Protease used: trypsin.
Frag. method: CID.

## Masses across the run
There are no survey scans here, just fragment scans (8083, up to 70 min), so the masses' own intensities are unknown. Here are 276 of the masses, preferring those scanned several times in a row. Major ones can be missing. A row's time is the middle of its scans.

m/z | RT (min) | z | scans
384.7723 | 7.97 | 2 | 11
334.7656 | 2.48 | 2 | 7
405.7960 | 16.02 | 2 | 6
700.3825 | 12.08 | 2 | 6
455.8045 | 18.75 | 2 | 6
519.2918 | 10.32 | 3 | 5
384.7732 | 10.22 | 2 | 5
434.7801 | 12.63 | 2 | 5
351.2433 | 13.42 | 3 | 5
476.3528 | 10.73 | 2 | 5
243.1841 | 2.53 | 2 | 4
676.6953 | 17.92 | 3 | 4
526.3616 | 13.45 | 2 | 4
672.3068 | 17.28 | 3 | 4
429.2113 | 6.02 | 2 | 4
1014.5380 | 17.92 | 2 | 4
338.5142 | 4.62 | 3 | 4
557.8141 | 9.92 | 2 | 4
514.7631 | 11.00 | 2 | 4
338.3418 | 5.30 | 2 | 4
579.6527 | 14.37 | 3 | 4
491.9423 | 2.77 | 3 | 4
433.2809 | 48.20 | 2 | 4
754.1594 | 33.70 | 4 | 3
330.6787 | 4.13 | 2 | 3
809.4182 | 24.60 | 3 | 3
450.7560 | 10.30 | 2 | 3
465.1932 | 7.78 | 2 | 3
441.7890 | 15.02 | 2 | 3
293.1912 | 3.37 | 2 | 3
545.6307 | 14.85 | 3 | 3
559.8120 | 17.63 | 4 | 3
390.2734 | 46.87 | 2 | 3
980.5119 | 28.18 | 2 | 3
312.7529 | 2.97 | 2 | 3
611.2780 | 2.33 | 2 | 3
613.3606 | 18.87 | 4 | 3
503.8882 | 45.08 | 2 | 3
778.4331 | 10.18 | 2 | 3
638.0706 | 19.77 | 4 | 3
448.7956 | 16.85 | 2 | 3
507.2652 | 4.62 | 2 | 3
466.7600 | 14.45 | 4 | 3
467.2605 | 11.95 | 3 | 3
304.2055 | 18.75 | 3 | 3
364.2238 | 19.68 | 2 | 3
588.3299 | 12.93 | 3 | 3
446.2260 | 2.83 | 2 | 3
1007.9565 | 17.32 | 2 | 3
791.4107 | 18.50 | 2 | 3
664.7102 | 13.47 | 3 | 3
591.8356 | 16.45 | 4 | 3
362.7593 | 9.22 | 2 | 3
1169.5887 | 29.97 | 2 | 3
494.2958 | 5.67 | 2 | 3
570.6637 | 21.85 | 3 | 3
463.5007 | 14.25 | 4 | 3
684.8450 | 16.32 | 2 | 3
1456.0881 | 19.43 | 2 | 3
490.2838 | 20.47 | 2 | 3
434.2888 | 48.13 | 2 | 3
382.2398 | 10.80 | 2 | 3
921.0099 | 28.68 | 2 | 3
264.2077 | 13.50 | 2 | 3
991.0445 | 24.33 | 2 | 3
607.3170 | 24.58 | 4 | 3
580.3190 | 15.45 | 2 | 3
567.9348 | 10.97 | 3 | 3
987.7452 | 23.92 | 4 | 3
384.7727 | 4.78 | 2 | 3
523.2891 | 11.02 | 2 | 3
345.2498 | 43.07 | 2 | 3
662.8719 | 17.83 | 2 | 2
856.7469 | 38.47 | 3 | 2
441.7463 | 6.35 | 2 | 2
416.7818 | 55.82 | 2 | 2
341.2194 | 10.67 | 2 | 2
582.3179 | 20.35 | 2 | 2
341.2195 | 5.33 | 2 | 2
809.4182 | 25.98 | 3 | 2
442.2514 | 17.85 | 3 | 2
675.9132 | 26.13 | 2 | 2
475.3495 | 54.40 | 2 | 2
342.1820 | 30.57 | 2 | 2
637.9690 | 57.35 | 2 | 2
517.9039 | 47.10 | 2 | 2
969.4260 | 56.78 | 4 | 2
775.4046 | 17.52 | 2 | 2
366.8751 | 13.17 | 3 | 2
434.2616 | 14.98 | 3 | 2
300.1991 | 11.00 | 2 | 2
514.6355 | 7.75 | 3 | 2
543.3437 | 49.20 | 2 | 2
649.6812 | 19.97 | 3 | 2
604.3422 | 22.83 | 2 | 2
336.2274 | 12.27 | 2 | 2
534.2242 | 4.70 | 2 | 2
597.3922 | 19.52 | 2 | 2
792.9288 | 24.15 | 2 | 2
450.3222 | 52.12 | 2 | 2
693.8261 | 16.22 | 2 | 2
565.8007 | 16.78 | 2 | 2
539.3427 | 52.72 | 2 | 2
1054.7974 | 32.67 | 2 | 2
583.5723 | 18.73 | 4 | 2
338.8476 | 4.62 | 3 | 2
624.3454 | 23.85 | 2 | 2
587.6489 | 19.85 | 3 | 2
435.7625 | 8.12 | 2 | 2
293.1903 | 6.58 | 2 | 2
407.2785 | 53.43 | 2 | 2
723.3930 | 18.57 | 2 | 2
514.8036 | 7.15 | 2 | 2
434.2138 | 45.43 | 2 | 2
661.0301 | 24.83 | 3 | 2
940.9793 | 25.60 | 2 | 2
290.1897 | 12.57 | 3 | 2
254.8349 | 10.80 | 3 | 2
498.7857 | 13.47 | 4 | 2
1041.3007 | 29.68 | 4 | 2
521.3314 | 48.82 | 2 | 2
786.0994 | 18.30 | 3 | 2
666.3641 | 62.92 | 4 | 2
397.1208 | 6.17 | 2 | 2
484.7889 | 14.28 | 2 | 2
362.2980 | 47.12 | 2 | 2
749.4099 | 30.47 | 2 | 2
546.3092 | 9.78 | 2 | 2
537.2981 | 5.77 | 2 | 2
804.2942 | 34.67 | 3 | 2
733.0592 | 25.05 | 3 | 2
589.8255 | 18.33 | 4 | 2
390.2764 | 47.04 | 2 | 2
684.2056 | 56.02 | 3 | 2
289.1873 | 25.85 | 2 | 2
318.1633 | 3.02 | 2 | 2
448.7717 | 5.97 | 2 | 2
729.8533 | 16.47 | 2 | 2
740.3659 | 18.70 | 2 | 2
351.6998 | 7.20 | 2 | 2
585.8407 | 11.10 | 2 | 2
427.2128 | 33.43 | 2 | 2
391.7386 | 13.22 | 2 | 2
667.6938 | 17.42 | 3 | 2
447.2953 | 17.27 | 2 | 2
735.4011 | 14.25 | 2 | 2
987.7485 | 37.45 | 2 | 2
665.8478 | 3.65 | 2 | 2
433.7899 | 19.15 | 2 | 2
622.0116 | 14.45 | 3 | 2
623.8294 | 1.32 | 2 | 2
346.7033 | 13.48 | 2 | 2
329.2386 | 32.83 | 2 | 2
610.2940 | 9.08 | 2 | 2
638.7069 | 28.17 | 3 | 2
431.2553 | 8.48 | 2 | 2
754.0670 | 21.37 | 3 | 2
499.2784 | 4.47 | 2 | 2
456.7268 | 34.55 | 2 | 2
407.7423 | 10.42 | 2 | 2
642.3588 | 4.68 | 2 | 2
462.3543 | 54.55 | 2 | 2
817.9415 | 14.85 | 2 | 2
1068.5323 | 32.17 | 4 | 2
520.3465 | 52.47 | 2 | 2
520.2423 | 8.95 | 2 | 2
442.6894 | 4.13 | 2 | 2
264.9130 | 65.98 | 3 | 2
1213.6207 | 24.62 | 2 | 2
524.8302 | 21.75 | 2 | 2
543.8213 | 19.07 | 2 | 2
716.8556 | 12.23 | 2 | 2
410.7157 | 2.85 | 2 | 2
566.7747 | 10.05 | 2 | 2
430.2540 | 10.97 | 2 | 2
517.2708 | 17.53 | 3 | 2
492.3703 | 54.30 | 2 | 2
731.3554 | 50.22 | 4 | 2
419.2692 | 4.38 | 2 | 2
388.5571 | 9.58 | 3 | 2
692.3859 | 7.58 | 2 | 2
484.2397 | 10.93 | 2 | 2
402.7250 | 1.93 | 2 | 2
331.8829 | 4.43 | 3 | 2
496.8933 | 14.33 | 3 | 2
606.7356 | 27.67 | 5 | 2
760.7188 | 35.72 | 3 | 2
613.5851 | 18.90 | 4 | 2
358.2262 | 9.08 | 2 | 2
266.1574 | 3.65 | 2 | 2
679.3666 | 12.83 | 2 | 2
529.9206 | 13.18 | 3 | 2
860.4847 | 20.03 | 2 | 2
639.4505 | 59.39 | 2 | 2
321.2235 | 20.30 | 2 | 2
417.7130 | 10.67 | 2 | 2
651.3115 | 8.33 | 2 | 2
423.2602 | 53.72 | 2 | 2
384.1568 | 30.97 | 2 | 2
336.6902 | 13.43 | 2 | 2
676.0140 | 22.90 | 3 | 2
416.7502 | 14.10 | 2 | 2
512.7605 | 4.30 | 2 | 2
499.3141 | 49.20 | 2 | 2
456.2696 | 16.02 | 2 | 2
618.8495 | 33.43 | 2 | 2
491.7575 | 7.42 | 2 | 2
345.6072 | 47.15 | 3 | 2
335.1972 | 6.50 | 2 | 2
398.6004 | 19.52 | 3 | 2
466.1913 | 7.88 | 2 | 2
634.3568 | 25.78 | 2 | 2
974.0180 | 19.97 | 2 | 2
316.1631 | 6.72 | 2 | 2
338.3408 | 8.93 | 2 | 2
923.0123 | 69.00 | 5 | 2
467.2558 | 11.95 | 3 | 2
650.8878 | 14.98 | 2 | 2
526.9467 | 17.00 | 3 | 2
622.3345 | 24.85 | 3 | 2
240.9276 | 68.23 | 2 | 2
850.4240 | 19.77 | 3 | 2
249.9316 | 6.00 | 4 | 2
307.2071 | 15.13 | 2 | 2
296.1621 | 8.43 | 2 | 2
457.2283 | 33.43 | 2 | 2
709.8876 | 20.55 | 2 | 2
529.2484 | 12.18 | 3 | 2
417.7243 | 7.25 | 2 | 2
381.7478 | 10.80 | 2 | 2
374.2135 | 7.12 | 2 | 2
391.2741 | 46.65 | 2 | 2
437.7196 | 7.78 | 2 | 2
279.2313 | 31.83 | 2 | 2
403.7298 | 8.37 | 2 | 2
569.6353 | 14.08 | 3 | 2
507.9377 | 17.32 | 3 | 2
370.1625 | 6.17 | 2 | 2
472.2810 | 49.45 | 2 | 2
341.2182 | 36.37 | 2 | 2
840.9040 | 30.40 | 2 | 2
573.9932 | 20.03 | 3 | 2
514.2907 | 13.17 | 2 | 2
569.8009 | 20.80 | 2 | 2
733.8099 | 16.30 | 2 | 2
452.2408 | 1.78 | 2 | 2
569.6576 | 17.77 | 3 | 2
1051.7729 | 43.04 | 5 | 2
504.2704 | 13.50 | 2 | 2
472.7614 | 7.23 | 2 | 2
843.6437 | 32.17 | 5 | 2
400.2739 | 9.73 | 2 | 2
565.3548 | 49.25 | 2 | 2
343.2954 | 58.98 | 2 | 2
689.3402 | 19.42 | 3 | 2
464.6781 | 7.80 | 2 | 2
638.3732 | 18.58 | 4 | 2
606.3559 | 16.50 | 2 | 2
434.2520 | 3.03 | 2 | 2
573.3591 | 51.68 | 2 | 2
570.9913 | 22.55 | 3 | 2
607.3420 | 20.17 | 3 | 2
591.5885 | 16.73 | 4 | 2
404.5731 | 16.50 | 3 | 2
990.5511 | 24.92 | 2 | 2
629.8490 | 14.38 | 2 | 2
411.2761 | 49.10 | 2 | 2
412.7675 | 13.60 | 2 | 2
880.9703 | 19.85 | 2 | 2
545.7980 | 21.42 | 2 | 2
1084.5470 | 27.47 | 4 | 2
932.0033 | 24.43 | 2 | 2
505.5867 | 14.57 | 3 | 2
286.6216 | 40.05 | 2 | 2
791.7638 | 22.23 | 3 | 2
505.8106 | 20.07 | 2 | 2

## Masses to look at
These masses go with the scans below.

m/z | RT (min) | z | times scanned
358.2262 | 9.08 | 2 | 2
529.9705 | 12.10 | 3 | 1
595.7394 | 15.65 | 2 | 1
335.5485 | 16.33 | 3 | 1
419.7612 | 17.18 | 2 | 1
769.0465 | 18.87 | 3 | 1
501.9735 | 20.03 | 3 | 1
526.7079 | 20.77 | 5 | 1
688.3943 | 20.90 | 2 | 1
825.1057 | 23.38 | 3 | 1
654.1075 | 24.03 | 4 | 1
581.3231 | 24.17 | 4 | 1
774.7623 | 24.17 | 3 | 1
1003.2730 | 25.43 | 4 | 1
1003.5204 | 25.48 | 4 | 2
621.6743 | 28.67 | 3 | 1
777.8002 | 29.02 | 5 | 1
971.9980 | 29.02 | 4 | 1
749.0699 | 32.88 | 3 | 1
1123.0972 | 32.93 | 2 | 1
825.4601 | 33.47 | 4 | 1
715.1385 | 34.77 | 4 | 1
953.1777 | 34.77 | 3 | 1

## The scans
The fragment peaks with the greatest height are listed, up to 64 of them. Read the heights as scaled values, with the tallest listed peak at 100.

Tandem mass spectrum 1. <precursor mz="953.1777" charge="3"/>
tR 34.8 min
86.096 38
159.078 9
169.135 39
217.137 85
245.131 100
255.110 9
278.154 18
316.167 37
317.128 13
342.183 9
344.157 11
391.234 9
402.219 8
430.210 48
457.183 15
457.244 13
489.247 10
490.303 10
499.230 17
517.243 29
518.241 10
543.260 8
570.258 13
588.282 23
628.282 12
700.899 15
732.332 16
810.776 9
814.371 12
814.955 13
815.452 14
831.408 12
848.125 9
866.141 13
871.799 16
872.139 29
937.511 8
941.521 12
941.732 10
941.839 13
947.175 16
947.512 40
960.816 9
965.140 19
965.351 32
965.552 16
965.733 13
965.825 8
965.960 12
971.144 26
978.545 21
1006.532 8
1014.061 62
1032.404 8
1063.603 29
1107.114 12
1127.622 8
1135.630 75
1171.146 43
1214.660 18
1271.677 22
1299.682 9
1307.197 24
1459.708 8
Peak annotations:
| m/z | ion |
|---|---|
| 278.154 | y2 |
| 391.234 | y3 |
| 490.303 | y4 |
| 700.899 | y13++ |
| 814.955 | y15++ |
| 978.545 | y18++ |
| 1014.061 | y19++ |
| 1063.603 | y20++ |
| 1107.114 | y21++ |
| 1135.630 | y22++ |
| 1171.146 | y23++ |
| 1214.660 | y24++ |
| 1271.677 | y25++ |
| 848.125 | y25+++ |
| 1307.197 | y26++ |
| 871.799 | y26+++ |
| 245.131 | b2 |
| 316.167 | b3 |
| 430.210 | b4 |
| 517.243 | b5 |
| 588.282 | b6 |
| 732.332 | b8 |
| 831.408 | b9 |
| 1006.532 | b20++ |
| 499.230 | b5-H2O |
| 628.282 | b7-NH3 |
| 814.371 | b9-NH3 |
| 217.137 | a2 |
| 402.219 | a4 |
| 489.247 | a5 |
| 947.175 | parent-H2O+++ |
| 947.512 | parent-NH3+++ |
| 159.078 | int SA |
| 317.128 | int MAN |
| 344.157 | int ANSA |
| 86.096 | Imm-L/I |
| 815.452 | y15++ iso1 |
| 872.139 | y26+++ iso1 |
Best candidate: LMANSAGSVADLVEVGIRVEGLADVIMK
Assignment confidence: 99%

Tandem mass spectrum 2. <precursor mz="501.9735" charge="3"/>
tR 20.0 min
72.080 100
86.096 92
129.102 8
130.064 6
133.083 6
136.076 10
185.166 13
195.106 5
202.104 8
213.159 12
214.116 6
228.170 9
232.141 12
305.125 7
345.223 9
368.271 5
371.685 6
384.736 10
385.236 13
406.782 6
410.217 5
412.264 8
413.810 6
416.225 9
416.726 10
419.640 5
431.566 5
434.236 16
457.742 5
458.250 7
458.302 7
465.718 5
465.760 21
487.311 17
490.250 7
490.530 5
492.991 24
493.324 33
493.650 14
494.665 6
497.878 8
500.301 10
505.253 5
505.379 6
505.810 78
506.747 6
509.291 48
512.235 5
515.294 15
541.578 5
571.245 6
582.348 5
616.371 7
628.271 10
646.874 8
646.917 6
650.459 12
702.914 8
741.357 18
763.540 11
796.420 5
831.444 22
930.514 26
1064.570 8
Peak annotations:
| m/z | ion |
|---|---|
| 571.245 | y4 |
| 628.271 | y5 |
| 741.357 | y6 |
| 1064.570 | y9 |
| 702.914 | y12++ |
| 213.159 | b2 |
| 650.459 | b6 |
| 763.540 | b7 |
| 129.102 | y1-H2O |
| 185.166 | a2 |
| 72.080 | Imm-V |
| 86.096 | Imm-L/I |
| 136.076 | Imm-Y |
Best candidate: VIVKPLLLGC(+57.02)TYK
Assignment confidence: 99%

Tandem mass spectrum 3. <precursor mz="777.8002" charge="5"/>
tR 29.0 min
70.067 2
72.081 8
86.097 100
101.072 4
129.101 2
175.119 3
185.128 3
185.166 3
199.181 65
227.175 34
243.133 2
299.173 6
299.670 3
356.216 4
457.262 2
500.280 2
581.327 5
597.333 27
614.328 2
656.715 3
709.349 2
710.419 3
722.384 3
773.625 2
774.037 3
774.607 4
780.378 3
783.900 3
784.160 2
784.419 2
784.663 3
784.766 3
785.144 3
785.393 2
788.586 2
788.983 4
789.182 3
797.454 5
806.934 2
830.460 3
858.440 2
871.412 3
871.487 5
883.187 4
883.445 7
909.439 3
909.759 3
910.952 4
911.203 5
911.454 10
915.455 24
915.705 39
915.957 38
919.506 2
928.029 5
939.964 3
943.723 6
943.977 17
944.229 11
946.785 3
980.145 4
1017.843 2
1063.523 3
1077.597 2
Peak annotations: none made
Best candidate: no confident match

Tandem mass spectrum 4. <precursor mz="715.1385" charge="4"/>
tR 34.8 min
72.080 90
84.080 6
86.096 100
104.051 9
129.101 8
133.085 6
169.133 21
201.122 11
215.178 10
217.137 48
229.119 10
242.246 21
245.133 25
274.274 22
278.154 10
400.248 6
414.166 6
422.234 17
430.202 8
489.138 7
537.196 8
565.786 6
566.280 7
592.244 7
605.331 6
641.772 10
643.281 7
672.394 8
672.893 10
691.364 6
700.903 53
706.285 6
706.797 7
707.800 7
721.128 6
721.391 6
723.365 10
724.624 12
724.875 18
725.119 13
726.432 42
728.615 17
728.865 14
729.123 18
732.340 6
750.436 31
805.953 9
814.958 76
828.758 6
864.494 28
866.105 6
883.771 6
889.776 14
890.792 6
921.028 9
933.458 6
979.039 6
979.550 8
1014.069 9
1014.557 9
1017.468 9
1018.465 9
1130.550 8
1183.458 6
The same neutral mass as scan 1, at another charge and at about the same time. Shared peaks include that scan's b2, b8, y2, y13++, y15++ and y19++.
Peak annotations:
| m/z | ion |
|---|---|
| 278.154 | y2 |
| 605.331 | y5 |
| 672.394 | y12++ |
| 700.903 | y13++ |
| 750.436 | y14++ |
| 814.958 | y15++ |
| 864.494 | y16++ |
| 921.028 | y17++ |
| 1014.069 | y19++ |
| 245.133 | b2 |
| 732.340 | b8 |
| 1017.468 | b11 |
| 1130.550 | b12 |
| 129.101 | y1-H2O |
| 805.953 | y15-H2O++ |
| 217.137 | a2 |
| 201.122 | int DL-CO |
| 229.119 | int DL |
| 72.080 | Imm-V |
| 84.080 | Imm-K-NH3 |
| 86.096 | Imm-L/I |
| 104.051 | Imm-M |
| 672.893 | y12++ iso1 |
| 1018.465 | b11 iso1 |
Best candidate: LMANSAGSVADLVEVGIRVEGLADVIMK
Assignment confidence: 90%

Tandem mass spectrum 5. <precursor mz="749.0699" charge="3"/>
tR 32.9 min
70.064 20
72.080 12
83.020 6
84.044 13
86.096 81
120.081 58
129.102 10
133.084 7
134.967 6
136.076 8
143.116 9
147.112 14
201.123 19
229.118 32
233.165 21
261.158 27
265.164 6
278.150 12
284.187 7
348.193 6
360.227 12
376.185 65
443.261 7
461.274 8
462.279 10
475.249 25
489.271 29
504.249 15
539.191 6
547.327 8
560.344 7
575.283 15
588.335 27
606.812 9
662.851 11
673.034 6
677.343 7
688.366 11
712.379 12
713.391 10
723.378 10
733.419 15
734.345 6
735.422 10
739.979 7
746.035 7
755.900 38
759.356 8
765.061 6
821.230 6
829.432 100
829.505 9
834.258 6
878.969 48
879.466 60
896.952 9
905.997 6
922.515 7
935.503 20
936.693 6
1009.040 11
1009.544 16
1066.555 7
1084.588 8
Peak annotations:
| m/z | ion |
|---|---|
| 147.112 | y1 |
| 278.150 | y2 |
| 504.249 | y4 |
| 575.283 | y5 |
| 688.366 | y6 |
| 662.851 | y12++ |
| 712.379 | y13++ |
| 755.900 | y14++ |
| 829.432 | y15++ |
| 878.969 | y16++ |
| 935.503 | y17++ |
| 1009.040 | y18++ |
| 673.034 | y18+++ |
| 1066.555 | y19++ |
| 229.118 | b2 |
| 376.185 | b3 |
| 489.271 | b4 |
| 588.335 | b5 |
| 129.102 | y1-H2O |
| 201.123 | a2 |
| 348.193 | a3 |
| 461.274 | a4 |
| 560.344 | a5 |
| 233.165 | int FL-CO |
| 261.158 | int FL |
| 360.227 | int FLV |
| 70.064 | Imm-P |
| 72.080 | Imm-V |
| 84.044 | Imm-E-H2O |
| 86.096 | Imm-L/I |
| 120.081 | Imm-F |
| 879.466 | y16++ iso1 |
| 1009.544 | y18++ iso1 |
Best candidate: LDFLVFSVIADSHILAPEMK
Assignment confidence: 99%

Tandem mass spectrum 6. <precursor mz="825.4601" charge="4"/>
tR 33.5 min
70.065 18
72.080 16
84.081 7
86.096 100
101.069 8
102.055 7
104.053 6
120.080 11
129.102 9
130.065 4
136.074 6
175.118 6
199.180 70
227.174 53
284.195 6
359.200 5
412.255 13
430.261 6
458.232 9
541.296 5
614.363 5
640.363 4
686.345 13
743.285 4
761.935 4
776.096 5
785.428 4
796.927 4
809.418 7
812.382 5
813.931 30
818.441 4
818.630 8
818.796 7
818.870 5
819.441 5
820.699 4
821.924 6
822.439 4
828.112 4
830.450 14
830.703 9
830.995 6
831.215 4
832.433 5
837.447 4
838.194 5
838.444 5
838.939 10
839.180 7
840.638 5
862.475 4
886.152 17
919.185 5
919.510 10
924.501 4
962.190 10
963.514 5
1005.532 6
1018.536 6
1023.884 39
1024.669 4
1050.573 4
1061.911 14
Peak annotations:
| m/z | ion |
|---|---|
| 175.118 | y1 |
| 458.232 | y4 |
| 686.345 | y6 |
| 862.475 | y22+++ |
| 886.152 | y23+++ |
| 919.185 | y24+++ |
| 962.190 | y25+++ |
| 1023.884 | y27+++ |
| 227.174 | b2 |
| 284.195 | b3 |
| 412.255 | b4 |
| 541.296 | b5 |
| 640.363 | b6 |
| 199.180 | a2 |
| 70.065 | Imm-P |
| 72.080 | Imm-V |
| 84.081 | Imm-K-NH3 |
| 86.096 | Imm-L/I |
| 101.069 | Imm-Q |
| 102.055 | Imm-E |
| 104.053 | Imm-M |
| 120.080 | Imm-F |
Best candidate: ILGQEVAFININKELLQQVMKTVVEPADR as its M+3 isotope
Assignment confidence: 75%
Could also be: ILGQEVAFIN(+0.98)INKELLQQVMKTVVEPADR as its M+2 isotope (confidence 5%)
A deamidated peptide is hard to tell from a heavier isotope of the unmodified one.

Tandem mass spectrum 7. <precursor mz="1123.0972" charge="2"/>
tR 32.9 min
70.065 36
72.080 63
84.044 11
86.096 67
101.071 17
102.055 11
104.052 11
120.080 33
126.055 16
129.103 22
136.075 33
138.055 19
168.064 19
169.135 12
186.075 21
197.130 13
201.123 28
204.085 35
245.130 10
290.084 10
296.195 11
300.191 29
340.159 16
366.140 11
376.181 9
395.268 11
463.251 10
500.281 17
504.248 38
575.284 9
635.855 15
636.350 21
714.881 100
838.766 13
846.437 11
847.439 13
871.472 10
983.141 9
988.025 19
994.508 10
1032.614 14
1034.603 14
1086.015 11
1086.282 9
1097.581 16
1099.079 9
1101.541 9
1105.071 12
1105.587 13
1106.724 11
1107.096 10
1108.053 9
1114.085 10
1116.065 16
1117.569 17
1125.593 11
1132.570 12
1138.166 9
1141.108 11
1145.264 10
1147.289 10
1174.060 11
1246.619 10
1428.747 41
Same neutral mass as scan 5, at another charge and at about the same time. Recurring here: scan 5's b3, y4 and y5.
Peak annotations:
| m/z | ion |
|---|---|
| 504.248 | y4 |
| 575.284 | y5 |
| 376.181 | b3 |
| 1034.603 | b9 |
| 871.472 | b16++ |
| 129.103 | y1-H2O |
| 201.123 | a2 |
| 1114.085 | parent-H2O++ |
| 300.191 | int SVI |
| 70.065 | Imm-P |
| 72.080 | Imm-V |
| 84.044 | Imm-E-H2O |
| 86.096 | Imm-L/I |
| 102.055 | Imm-E |
| 104.052 | Imm-M |
| 120.080 | Imm-F |
Best candidate: LDFLVFSVIADSHILAPEMK
Assignment confidence: 60%

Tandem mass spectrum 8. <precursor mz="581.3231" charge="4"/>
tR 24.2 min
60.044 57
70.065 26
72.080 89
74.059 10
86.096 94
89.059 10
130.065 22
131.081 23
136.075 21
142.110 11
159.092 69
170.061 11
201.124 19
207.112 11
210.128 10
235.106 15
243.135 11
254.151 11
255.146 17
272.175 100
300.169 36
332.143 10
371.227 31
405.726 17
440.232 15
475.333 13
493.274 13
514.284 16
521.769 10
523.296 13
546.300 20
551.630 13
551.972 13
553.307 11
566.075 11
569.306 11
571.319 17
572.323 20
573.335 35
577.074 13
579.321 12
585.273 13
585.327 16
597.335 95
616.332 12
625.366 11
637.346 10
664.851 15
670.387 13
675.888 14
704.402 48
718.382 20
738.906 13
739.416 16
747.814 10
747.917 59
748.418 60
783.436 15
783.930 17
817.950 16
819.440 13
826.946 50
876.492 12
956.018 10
Peak annotations:
| m/z | ion |
|---|---|
| 625.366 | y10++ |
| 675.888 | y11++ |
| 704.402 | y12++ |
| 747.917 | y13++ |
| 783.436 | y14++ |
| 826.946 | y15++ |
| 551.630 | y15+++ |
| 876.492 | y16++ |
| 637.346 | y18+++ |
| 300.169 | b2 |
| 571.319 | b5 |
| 670.387 | b6 |
| 738.906 | y13-H2O++ |
| 817.950 | y15-H2O++ |
| 553.307 | b5-H2O |
| 739.416 | b7-H2O |
| 272.175 | a2 |
| 577.074 | parent-NH3++++ |
| 201.124 | int LS |
| 332.143 | int TTE |
| 371.227 | int LSAV |
| 60.044 | Imm-S |
| 72.080 | Imm-V |
| 74.059 | Imm-T |
| 86.096 | Imm-L/I |
| 159.092 | Imm-W |
| 748.418 | y13++ iso1 |
Best candidate: WLLSAVSASGTTETLKFLKNR
Assignment confidence: 90%

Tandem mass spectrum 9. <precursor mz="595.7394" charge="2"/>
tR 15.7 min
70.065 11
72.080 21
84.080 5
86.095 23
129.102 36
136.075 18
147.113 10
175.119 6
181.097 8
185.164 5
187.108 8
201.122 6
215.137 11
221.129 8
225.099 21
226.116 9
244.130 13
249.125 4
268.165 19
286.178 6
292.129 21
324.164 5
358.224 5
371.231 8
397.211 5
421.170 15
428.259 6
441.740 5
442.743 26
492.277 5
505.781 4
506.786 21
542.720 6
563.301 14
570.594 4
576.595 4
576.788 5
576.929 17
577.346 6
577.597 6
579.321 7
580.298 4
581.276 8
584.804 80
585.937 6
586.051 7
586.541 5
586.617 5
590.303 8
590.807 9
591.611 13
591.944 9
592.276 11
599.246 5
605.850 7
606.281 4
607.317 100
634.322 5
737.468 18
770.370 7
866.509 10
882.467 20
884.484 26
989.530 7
Peak annotations: none made
Best candidate: no reliable match

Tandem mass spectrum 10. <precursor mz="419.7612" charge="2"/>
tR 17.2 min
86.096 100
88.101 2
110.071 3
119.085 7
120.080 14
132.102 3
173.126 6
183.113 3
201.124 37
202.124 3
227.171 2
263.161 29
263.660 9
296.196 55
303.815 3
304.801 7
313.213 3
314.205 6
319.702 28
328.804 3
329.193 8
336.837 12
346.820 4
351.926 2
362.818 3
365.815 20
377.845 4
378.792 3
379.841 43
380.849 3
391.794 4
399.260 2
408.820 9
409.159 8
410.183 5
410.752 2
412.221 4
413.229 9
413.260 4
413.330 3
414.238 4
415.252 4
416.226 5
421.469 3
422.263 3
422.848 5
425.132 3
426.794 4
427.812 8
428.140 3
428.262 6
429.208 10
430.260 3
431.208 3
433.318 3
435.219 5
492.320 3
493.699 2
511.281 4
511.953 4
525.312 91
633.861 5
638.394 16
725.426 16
Peak annotations:
| m/z | ion |
|---|---|
| 329.193 | y3 |
| 428.262 | y4 |
| 525.312 | y5 |
| 263.161 | y5++ |
| 638.394 | y6 |
| 319.702 | y6++ |
| 725.426 | y7 |
| 201.124 | b2 |
| 314.205 | b3 |
| 183.113 | b2-H2O |
| 296.196 | b3-H2O |
| 492.320 | b5-H2O |
| 173.126 | a2 |
| 410.752 | parent-H2O++ |
| 86.096 | Imm-L/I |
Best candidate: LSLPVGPR
Assignment confidence: 98%

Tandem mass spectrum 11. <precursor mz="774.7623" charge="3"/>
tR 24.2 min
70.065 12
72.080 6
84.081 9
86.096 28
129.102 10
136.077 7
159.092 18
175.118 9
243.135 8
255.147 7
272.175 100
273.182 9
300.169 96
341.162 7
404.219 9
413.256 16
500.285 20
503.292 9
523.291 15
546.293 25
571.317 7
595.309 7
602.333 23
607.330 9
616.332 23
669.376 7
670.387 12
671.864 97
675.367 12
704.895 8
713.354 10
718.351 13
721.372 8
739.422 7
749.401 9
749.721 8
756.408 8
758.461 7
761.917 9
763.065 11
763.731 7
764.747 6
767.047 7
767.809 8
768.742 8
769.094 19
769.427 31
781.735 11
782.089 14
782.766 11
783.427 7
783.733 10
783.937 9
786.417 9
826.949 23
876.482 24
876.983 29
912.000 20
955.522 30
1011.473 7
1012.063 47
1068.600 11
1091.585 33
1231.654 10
Same neutral mass as scan 8, in a different charge state and at about the same time. The peaks in common include that scan's b2, b5, b6, y14++, y15++ and y16++.
Peak annotations:
| m/z | ion |
|---|---|
| 175.118 | y1 |
| 783.427 | y14++ |
| 826.949 | y15++ |
| 876.482 | y16++ |
| 912.000 | y17++ |
| 955.522 | y18++ |
| 1012.063 | y19++ |
| 1068.600 | y20++ |
| 300.169 | b2 |
| 413.256 | b3 |
| 500.285 | b4 |
| 571.317 | b5 |
| 670.387 | b6 |
| 272.175 | a2 |
| 769.094 | parent-NH3+++ |
| 503.292 | int FLKN |
| 72.080 | Imm-V |
| 84.081 | Imm-K-NH3 |
| 86.096 | Imm-L/I |
| 159.092 | Imm-W |
| 769.427 | parent-NH3+++ iso1 |
| 876.983 | y16++ iso1 |
Best candidate: WLLSAVSASGTTETLKFLKNR
Assignment confidence: 90%

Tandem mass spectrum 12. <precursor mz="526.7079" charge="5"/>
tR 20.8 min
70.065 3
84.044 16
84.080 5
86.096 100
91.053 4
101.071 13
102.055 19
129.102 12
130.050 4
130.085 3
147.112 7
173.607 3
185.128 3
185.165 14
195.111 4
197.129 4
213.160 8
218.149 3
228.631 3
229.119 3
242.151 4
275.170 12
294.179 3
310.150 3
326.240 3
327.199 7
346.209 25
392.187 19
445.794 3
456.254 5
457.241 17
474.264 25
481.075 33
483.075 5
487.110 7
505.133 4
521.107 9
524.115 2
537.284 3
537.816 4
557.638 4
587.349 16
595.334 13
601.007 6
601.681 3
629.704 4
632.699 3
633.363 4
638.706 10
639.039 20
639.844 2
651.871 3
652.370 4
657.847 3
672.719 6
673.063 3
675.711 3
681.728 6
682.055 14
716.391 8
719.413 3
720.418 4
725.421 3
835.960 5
Peak annotations:
| m/z | ion |
|---|---|
| 147.112 | y1 |
| 218.149 | y2 |
| 275.170 | y3 |
| 346.209 | y4 |
| 173.607 | y4++ |
| 474.264 | y5 |
| 587.349 | y6 |
| 294.179 | y6++ |
| 716.391 | y7 |
| 213.160 | b2 |
| 326.240 | b3 |
| 537.816 | b10++ |
| 595.334 | b11++ |
| 651.871 | b12++ |
| 601.007 | b16+++ |
| 638.706 | b17+++ |
| 681.728 | b18+++ |
| 719.413 | b19+++ |
| 129.102 | y1-H2O |
| 130.085 | y1-NH3 |
| 457.241 | y5-NH3 |
| 185.165 | a2 |
| 197.129 | int PV |
| 229.119 | int DI |
| 242.151 | int IQ |
| 70.065 | Imm-P |
| 84.044 | Imm-E-H2O |
| 84.080 | Imm-K-NH3 |
| 86.096 | Imm-L/I |
| 101.071 | Imm-Q |
| 102.055 | Imm-E |
| 639.039 | b17+++ iso1 |
| 652.370 | b12++ iso1 |
Best candidate: IVLKPVHTDADIEKIQLEIQAGAK
Assignment confidence: 99%

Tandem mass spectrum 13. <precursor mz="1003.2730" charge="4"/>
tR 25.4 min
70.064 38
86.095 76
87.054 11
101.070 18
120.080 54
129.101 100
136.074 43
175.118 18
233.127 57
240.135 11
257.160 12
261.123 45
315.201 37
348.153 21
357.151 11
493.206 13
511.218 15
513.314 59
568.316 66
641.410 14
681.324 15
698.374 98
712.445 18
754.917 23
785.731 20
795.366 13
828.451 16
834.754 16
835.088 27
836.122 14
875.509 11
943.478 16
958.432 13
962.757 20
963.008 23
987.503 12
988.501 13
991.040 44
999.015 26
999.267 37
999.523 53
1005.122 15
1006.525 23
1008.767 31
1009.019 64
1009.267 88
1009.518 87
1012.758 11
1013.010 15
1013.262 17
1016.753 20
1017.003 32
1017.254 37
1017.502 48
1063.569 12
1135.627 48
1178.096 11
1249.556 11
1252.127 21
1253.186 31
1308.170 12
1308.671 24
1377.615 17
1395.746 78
Peak annotations:
| m/z | ion |
|---|---|
| 175.118 | y1 |
| 513.314 | y5 |
| 257.160 | y5++ |
| 641.410 | y6 |
| 712.445 | y7 |
| 875.509 | y8 |
| 1135.627 | y10 |
| 568.316 | y10++ |
| 1395.746 | y12 |
| 698.374 | y12++ |
| 754.917 | y13++ |
| 828.451 | y14++ |
| 1006.525 | y17++ |
| 1253.186 | y22++ |
| 261.123 | b2 |
| 348.153 | b3 |
| 511.218 | b4 |
| 681.324 | b6 |
| 795.366 | b7 |
| 958.432 | b8 |
| 1249.556 | b10 |
| 1377.615 | b11 |
| 943.478 | b16++ |
| 1178.096 | b20++ |
| 1308.170 | b22++ |
| 493.206 | b4-H2O |
| 233.127 | a2 |
| 999.015 | parent-NH3++++ |
| 240.135 | int PAA |
| 357.151 | int NNQ |
| 70.064 | Imm-P |
| 86.095 | Imm-L/I |
| 87.054 | Imm-N |
| 101.070 | Imm-Q |
| 120.080 | Imm-F |
| 136.074 | Imm-Y |
| 999.267 | parent-NH3++++ iso1 |
| 999.523 | parent-NH3++++ iso2 |
| 1308.671 | b22++ iso1 |
Best candidate: YPSYGLNYYQQKPVALINNQFLPYPYYAKPAAVR
Assignment confidence: 99%

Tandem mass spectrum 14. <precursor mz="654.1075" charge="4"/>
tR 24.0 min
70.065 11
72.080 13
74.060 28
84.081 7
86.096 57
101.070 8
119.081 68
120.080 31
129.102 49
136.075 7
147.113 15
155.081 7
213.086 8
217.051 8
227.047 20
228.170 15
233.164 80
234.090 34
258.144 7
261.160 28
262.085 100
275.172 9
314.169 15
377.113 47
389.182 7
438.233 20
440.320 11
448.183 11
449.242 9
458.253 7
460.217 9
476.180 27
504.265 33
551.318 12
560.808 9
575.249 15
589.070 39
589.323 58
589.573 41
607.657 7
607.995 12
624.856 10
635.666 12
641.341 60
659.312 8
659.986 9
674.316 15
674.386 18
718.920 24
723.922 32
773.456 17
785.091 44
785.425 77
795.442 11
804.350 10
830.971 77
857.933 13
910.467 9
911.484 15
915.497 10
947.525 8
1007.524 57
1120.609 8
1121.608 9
Peak annotations:
| m/z | ion |
|---|---|
| 147.113 | y1 |
| 74.060 | y1++ |
| 718.920 | y13++ |
| 947.525 | y18++ |
| 785.091 | y23+++ |
| 589.070 | y23++++ |
| 261.160 | b2 |
| 129.102 | y1-H2O |
| 830.971 | y15-H2O++ |
| 233.164 | a2 |
| 389.182 | int PGYA |
| 460.217 | int PGYAA |
| 70.065 | Imm-P |
| 72.080 | Imm-V |
| 84.081 | Imm-K-NH3 |
| 86.096 | Imm-L/I |
| 120.080 | Imm-F |
| 136.075 | Imm-Y |
| 589.323 | y23++++ iso1 |
| 589.573 | y23++++ iso2 |
| 785.425 | y23+++ iso1 |
Best candidate: FLPGYAAGASELPLKVHETAVMALK
Assignment confidence: 90%

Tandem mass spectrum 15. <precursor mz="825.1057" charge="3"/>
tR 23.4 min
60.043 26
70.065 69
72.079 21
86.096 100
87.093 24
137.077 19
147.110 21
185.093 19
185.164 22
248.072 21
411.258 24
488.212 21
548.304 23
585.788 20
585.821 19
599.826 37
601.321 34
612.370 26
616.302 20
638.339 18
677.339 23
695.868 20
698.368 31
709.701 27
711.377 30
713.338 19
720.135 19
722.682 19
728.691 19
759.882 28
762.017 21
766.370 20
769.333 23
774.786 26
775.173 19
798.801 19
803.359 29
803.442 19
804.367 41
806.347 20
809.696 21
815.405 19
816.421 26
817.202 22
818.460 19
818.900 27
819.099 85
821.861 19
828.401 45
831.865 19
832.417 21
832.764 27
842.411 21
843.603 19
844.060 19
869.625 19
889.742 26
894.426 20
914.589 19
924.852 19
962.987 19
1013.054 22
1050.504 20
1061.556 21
Peak annotations:
| m/z | ion |
|---|---|
| 147.110 | y1 |
| 548.304 | y5 |
| 638.339 | y11++ |
| 759.882 | y13++ |
| 816.421 | y14++ |
| 601.321 | b5 |
| 599.826 | b10++ |
| 1013.054 | b17++ |
| 711.377 | b6-H2O |
| 819.099 | parent-H2O+++ |
| 60.043 | Imm-S |
| 72.079 | Imm-V |
| 86.096 | Imm-L/I |
Best candidate: (+42.01)-STIKEQLIENLIEEDKVSQSK
Assignment confidence: 80%
Could also be: STIK(+42.01)EQLIENLIEEDKVSQSK (confidence 10%)
The fragments leave the site open.

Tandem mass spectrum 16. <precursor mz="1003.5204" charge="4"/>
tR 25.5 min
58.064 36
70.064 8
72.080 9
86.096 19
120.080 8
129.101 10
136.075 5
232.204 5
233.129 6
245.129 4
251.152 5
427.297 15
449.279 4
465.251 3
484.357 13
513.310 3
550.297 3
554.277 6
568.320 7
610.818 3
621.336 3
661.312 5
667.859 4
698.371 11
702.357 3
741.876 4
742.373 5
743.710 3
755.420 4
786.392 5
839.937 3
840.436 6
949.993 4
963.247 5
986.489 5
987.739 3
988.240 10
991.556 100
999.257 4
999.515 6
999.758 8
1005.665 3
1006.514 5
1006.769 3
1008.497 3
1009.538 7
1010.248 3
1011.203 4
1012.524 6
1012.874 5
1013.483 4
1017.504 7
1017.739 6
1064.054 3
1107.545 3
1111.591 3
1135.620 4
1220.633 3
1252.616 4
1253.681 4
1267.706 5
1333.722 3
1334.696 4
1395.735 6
Peak annotations:
| m/z | ion |
|---|---|
| 513.310 | y5 |
| 1135.620 | y10 |
| 568.320 | y10++ |
| 1395.735 | y12 |
| 698.371 | y12++ |
| 949.993 | y16++ |
| 1253.681 | y22++ |
| 1111.591 | y19-NH3++ |
| 233.129 | a2 |
| 999.257 | parent-NH3++++ |
| 70.064 | Imm-P |
| 72.080 | Imm-V |
| 86.096 | Imm-L/I |
| 120.080 | Imm-F |
| 136.075 | Imm-Y |
| 999.515 | parent-NH3++++ iso1 |
| 999.758 | parent-NH3++++ iso2 |
Best candidate: YPSYGLNYYQQKPVALINN(+0.98)QFLPYPYYAKPAAVR
Assignment confidence: 20%
Could also be: YPSYGLNYYQQKPVALINNQFLPYPYYAKPAAVR as its M+1 isotope (confidence 10%); YPSYGLN(+0.98)YYQQKPVALINNQFLPYPYYAKPAAVR (confidence 10%)

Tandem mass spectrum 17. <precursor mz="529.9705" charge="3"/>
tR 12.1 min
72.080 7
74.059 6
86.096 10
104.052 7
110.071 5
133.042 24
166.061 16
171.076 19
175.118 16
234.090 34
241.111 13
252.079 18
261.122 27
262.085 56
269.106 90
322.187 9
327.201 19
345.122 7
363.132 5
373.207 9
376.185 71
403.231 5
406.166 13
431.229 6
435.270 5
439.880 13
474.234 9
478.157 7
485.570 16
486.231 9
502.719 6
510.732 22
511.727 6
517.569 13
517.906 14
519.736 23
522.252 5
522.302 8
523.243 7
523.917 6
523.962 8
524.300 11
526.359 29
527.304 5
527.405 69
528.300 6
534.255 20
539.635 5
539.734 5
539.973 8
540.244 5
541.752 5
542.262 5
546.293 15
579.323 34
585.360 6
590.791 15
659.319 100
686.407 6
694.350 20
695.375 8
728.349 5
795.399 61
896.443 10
Peak annotations:
| m/z | ion |
|---|---|
| 74.059 | y1++ |
| 373.207 | y3 |
| 585.360 | y5 |
| 686.407 | y6 |
| 523.962 | parent-H2O+++ |
| 524.300 | parent-NH3+++ |
| 72.080 | Imm-V |
| 86.096 | Imm-L/I |
Best candidate: KKNTSTELTIVPEK
Assignment confidence: 90%

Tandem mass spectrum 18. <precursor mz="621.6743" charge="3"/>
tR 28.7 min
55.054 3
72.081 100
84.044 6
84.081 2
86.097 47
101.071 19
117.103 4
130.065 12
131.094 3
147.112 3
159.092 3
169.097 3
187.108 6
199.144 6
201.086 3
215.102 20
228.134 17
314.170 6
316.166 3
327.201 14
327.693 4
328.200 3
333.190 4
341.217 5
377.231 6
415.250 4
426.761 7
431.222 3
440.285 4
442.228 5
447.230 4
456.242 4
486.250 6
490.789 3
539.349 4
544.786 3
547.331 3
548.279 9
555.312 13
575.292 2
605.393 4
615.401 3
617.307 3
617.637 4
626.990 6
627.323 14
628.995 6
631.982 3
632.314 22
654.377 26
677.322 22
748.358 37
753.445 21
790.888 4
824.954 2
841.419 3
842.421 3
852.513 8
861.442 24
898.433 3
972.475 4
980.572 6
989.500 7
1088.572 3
Peak annotations: none made
Best candidate: unassigned

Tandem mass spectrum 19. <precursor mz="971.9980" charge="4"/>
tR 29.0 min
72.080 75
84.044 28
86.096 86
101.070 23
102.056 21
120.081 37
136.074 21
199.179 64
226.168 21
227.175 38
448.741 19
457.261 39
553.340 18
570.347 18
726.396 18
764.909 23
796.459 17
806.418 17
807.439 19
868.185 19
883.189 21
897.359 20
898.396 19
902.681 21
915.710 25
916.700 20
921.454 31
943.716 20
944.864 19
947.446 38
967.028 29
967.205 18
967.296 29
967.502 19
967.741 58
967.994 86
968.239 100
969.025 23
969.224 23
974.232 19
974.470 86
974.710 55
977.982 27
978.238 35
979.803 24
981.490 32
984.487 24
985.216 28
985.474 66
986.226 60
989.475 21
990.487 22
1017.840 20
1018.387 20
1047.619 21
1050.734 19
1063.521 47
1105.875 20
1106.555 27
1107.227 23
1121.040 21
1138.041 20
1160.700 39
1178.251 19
Peak annotations:
| m/z | ion |
|---|---|
| 806.418 | y13++ |
| 921.454 | y15++ |
| 1063.521 | y17++ |
| 1121.040 | y18++ |
| 979.803 | y24+++ |
| 1105.875 | y27+++ |
| 883.189 | y29++++ |
| 227.175 | b2 |
| 457.261 | b4 |
| 570.347 | b5 |
| 1047.619 | b9 |
| 1160.700 | b10 |
| 981.490 | y16-NH3++ |
| 199.179 | a2 |
| 967.502 | parent-H2O++++ |
| 967.741 | parent-NH3++++ |
| 72.080 | Imm-V |
| 84.044 | Imm-E-H2O |
| 86.096 | Imm-L/I |
| 101.070 | Imm-Q |
| 102.056 | Imm-E |
| 120.081 | Imm-F |
| 136.074 | Imm-Y |
| 967.994 | parent-NH3++++ iso1 |
| 968.239 | parent-NH3++++ iso2 |
Best candidate: IIETLQHIVLNNQQDFHDDVSYRFLEVVQLCR
Assignment confidence: 90%

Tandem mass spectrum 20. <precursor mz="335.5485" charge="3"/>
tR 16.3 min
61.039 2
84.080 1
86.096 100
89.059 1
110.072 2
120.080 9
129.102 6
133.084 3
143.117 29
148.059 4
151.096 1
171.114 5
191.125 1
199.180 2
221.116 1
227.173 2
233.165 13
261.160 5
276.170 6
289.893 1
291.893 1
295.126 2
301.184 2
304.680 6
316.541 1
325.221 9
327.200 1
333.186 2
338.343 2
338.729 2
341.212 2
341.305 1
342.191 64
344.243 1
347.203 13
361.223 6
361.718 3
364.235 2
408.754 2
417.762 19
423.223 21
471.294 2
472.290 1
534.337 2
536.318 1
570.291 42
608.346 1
Peak annotations:
| m/z | ion |
|---|---|
| 301.184 | y3 |
| 151.096 | y3++ |
| 471.294 | y5 |
| 608.346 | y6 |
| 304.680 | y6++ |
| 361.223 | y7++ |
| 417.762 | y8++ |
| 316.541 | y9+++ |
| 171.114 | b2 |
| 534.337 | b5 |
| 129.102 | y1-H2O |
| 143.117 | a2 |
| 199.180 | int LI-CO |
| 227.173 | int LI |
| 364.235 | int ILH |
| 84.080 | Imm-K-NH3 |
| 86.096 | Imm-L/I |
| 110.072 | Imm-H |
Best candidate: GLILHGLPGK
Assignment confidence: 90%

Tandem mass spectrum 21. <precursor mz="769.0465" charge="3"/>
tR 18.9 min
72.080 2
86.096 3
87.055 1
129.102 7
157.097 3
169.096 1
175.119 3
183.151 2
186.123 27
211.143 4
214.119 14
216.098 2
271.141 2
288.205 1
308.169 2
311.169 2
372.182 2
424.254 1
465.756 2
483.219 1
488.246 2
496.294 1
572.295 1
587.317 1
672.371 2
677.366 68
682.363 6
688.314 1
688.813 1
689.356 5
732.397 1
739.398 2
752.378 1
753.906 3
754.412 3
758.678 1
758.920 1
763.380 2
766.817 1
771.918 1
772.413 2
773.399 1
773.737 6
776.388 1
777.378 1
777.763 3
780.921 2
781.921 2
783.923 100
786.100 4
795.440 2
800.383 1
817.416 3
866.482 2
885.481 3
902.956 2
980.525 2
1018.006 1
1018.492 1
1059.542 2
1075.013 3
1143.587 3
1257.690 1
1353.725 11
Peak annotations:
| m/z | ion |
|---|---|
| 175.119 | y1 |
| 689.356 | y6 |
| 817.416 | y7 |
| 465.756 | y8++ |
| 1059.542 | y9 |
| 902.956 | y15++ |
| 1018.006 | y17++ |
| 1075.013 | y18++ |
| 157.097 | b2 |
| 271.141 | b3 |
| 372.182 | b4 |
| 688.314 | b12++ |
| 800.383 | y7-NH3 |
| 483.219 | b5-H2O |
| 129.102 | a2 |
| 763.380 | parent-NH3+++ |
| 72.080 | Imm-V |
| 86.096 | Imm-L/I |
| 87.055 | Imm-N |
| 688.813 | b12++ iso1 |
Best candidate: GVNTEYFQHAVEIQGEVQTR
Assignment confidence: 90%

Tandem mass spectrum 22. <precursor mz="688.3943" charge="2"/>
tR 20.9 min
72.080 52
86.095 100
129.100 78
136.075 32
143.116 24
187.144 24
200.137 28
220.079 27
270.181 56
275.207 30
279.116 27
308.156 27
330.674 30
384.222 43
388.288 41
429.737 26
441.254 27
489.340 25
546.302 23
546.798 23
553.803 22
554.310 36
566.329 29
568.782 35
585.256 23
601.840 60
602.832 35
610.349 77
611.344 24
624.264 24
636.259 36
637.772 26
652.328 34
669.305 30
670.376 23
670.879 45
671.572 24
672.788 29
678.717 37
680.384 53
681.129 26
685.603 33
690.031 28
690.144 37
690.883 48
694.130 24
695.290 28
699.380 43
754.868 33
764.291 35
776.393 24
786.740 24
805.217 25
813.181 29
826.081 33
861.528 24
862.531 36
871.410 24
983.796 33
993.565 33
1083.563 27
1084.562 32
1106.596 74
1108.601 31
Peak annotations:
| m/z | ion |
|---|---|
| 275.207 | y2 |
| 388.288 | y3 |
| 489.340 | y4 |
| 861.528 | y7 |
| 1106.596 | y9 |
| 553.803 | y9++ |
| 610.349 | y10++ |
| 270.181 | b3 |
| 384.222 | b4 |
| 601.840 | y10-NH3++ |
| 1083.563 | b10-H2O |
| 1084.562 | b10-NH3 |
| 72.080 | Imm-V |
| 86.095 | Imm-L/I |
Best candidate: GVLNMMQITIKK
Assignment confidence: 99%

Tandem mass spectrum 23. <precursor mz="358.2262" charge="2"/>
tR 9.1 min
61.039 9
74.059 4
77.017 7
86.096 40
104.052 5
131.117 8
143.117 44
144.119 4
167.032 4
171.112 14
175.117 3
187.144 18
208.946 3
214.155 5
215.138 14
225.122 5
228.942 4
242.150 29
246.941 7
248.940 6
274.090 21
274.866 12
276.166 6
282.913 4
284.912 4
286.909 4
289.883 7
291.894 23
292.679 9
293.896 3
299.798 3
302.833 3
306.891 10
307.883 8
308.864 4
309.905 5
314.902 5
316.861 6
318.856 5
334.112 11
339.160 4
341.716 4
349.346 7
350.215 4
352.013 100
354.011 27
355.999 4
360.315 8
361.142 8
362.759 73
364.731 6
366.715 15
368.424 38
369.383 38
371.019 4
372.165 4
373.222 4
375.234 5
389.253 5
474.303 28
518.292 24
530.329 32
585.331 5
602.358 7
Peak annotations:
| m/z | ion |
|---|---|
| 175.117 | y1 |
| 375.234 | y3 |
| 474.303 | y4 |
| 602.358 | y6 |
| 171.112 | b2 |
| 242.150 | b3 |
| 585.331 | y6-NH3 |
| 292.679 | y6-H2O++ |
| 143.117 | a2 |
| 214.155 | a3 |
| 74.059 | Imm-T |
| 86.096 | Imm-L/I |
| 144.119 | a2 iso1 |
Best candidate: LGAVTVR
Assignment confidence: 90%

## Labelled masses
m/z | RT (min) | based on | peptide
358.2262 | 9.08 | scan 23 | LGAVTVR
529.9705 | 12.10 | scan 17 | KKNTSTELTIVPEK
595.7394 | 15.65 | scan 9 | no label
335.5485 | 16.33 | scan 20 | GLILHGLPGK
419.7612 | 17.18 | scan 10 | LSLPVGPR
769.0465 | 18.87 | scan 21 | GVNTEYFQHAVEIQGEVQTR
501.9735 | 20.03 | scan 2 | VIVKPLLLGC(+57.02)TYK
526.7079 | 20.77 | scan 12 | IVLKPVHTDADIEKIQLEIQAGAK
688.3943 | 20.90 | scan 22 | GVLNMMQITIKK
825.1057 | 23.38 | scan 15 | (+42.01)-STIKEQLIENLIEEDKVSQSK (site uncertain)
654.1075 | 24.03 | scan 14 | FLPGYAAGASELPLKVHETAVMALK
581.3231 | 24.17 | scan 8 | WLLSAVSASGTTETLKFLKNR
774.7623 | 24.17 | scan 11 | WLLSAVSASGTTETLKFLKNR
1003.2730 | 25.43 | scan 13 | YPSYGLNYYQQKPVALINNQFLPYPYYAKPAAVR
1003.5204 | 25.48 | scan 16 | YPSYGLNYYQQKPVALINN(+0.98)QFLPYPYYAKPAAVR (only a guess)
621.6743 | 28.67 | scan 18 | no label
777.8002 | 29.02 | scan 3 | no label
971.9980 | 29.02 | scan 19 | IIETLQHIVLNNQQDFHDDVSYRFLEVVQLCR
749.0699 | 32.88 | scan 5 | LDFLVFSVIADSHILAPEMK
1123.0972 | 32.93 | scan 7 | LDFLVFSVIADSHILAPEMK (uncertain)
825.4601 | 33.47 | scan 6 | ILGQEVAFININKELLQQVMKTVVEPADR as its M+3 isotope (uncertain)
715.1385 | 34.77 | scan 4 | LMANSAGSVADLVEVGIRVEGLADVIMK
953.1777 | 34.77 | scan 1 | LMANSAGSVADLVEVGIRVEGLADVIMK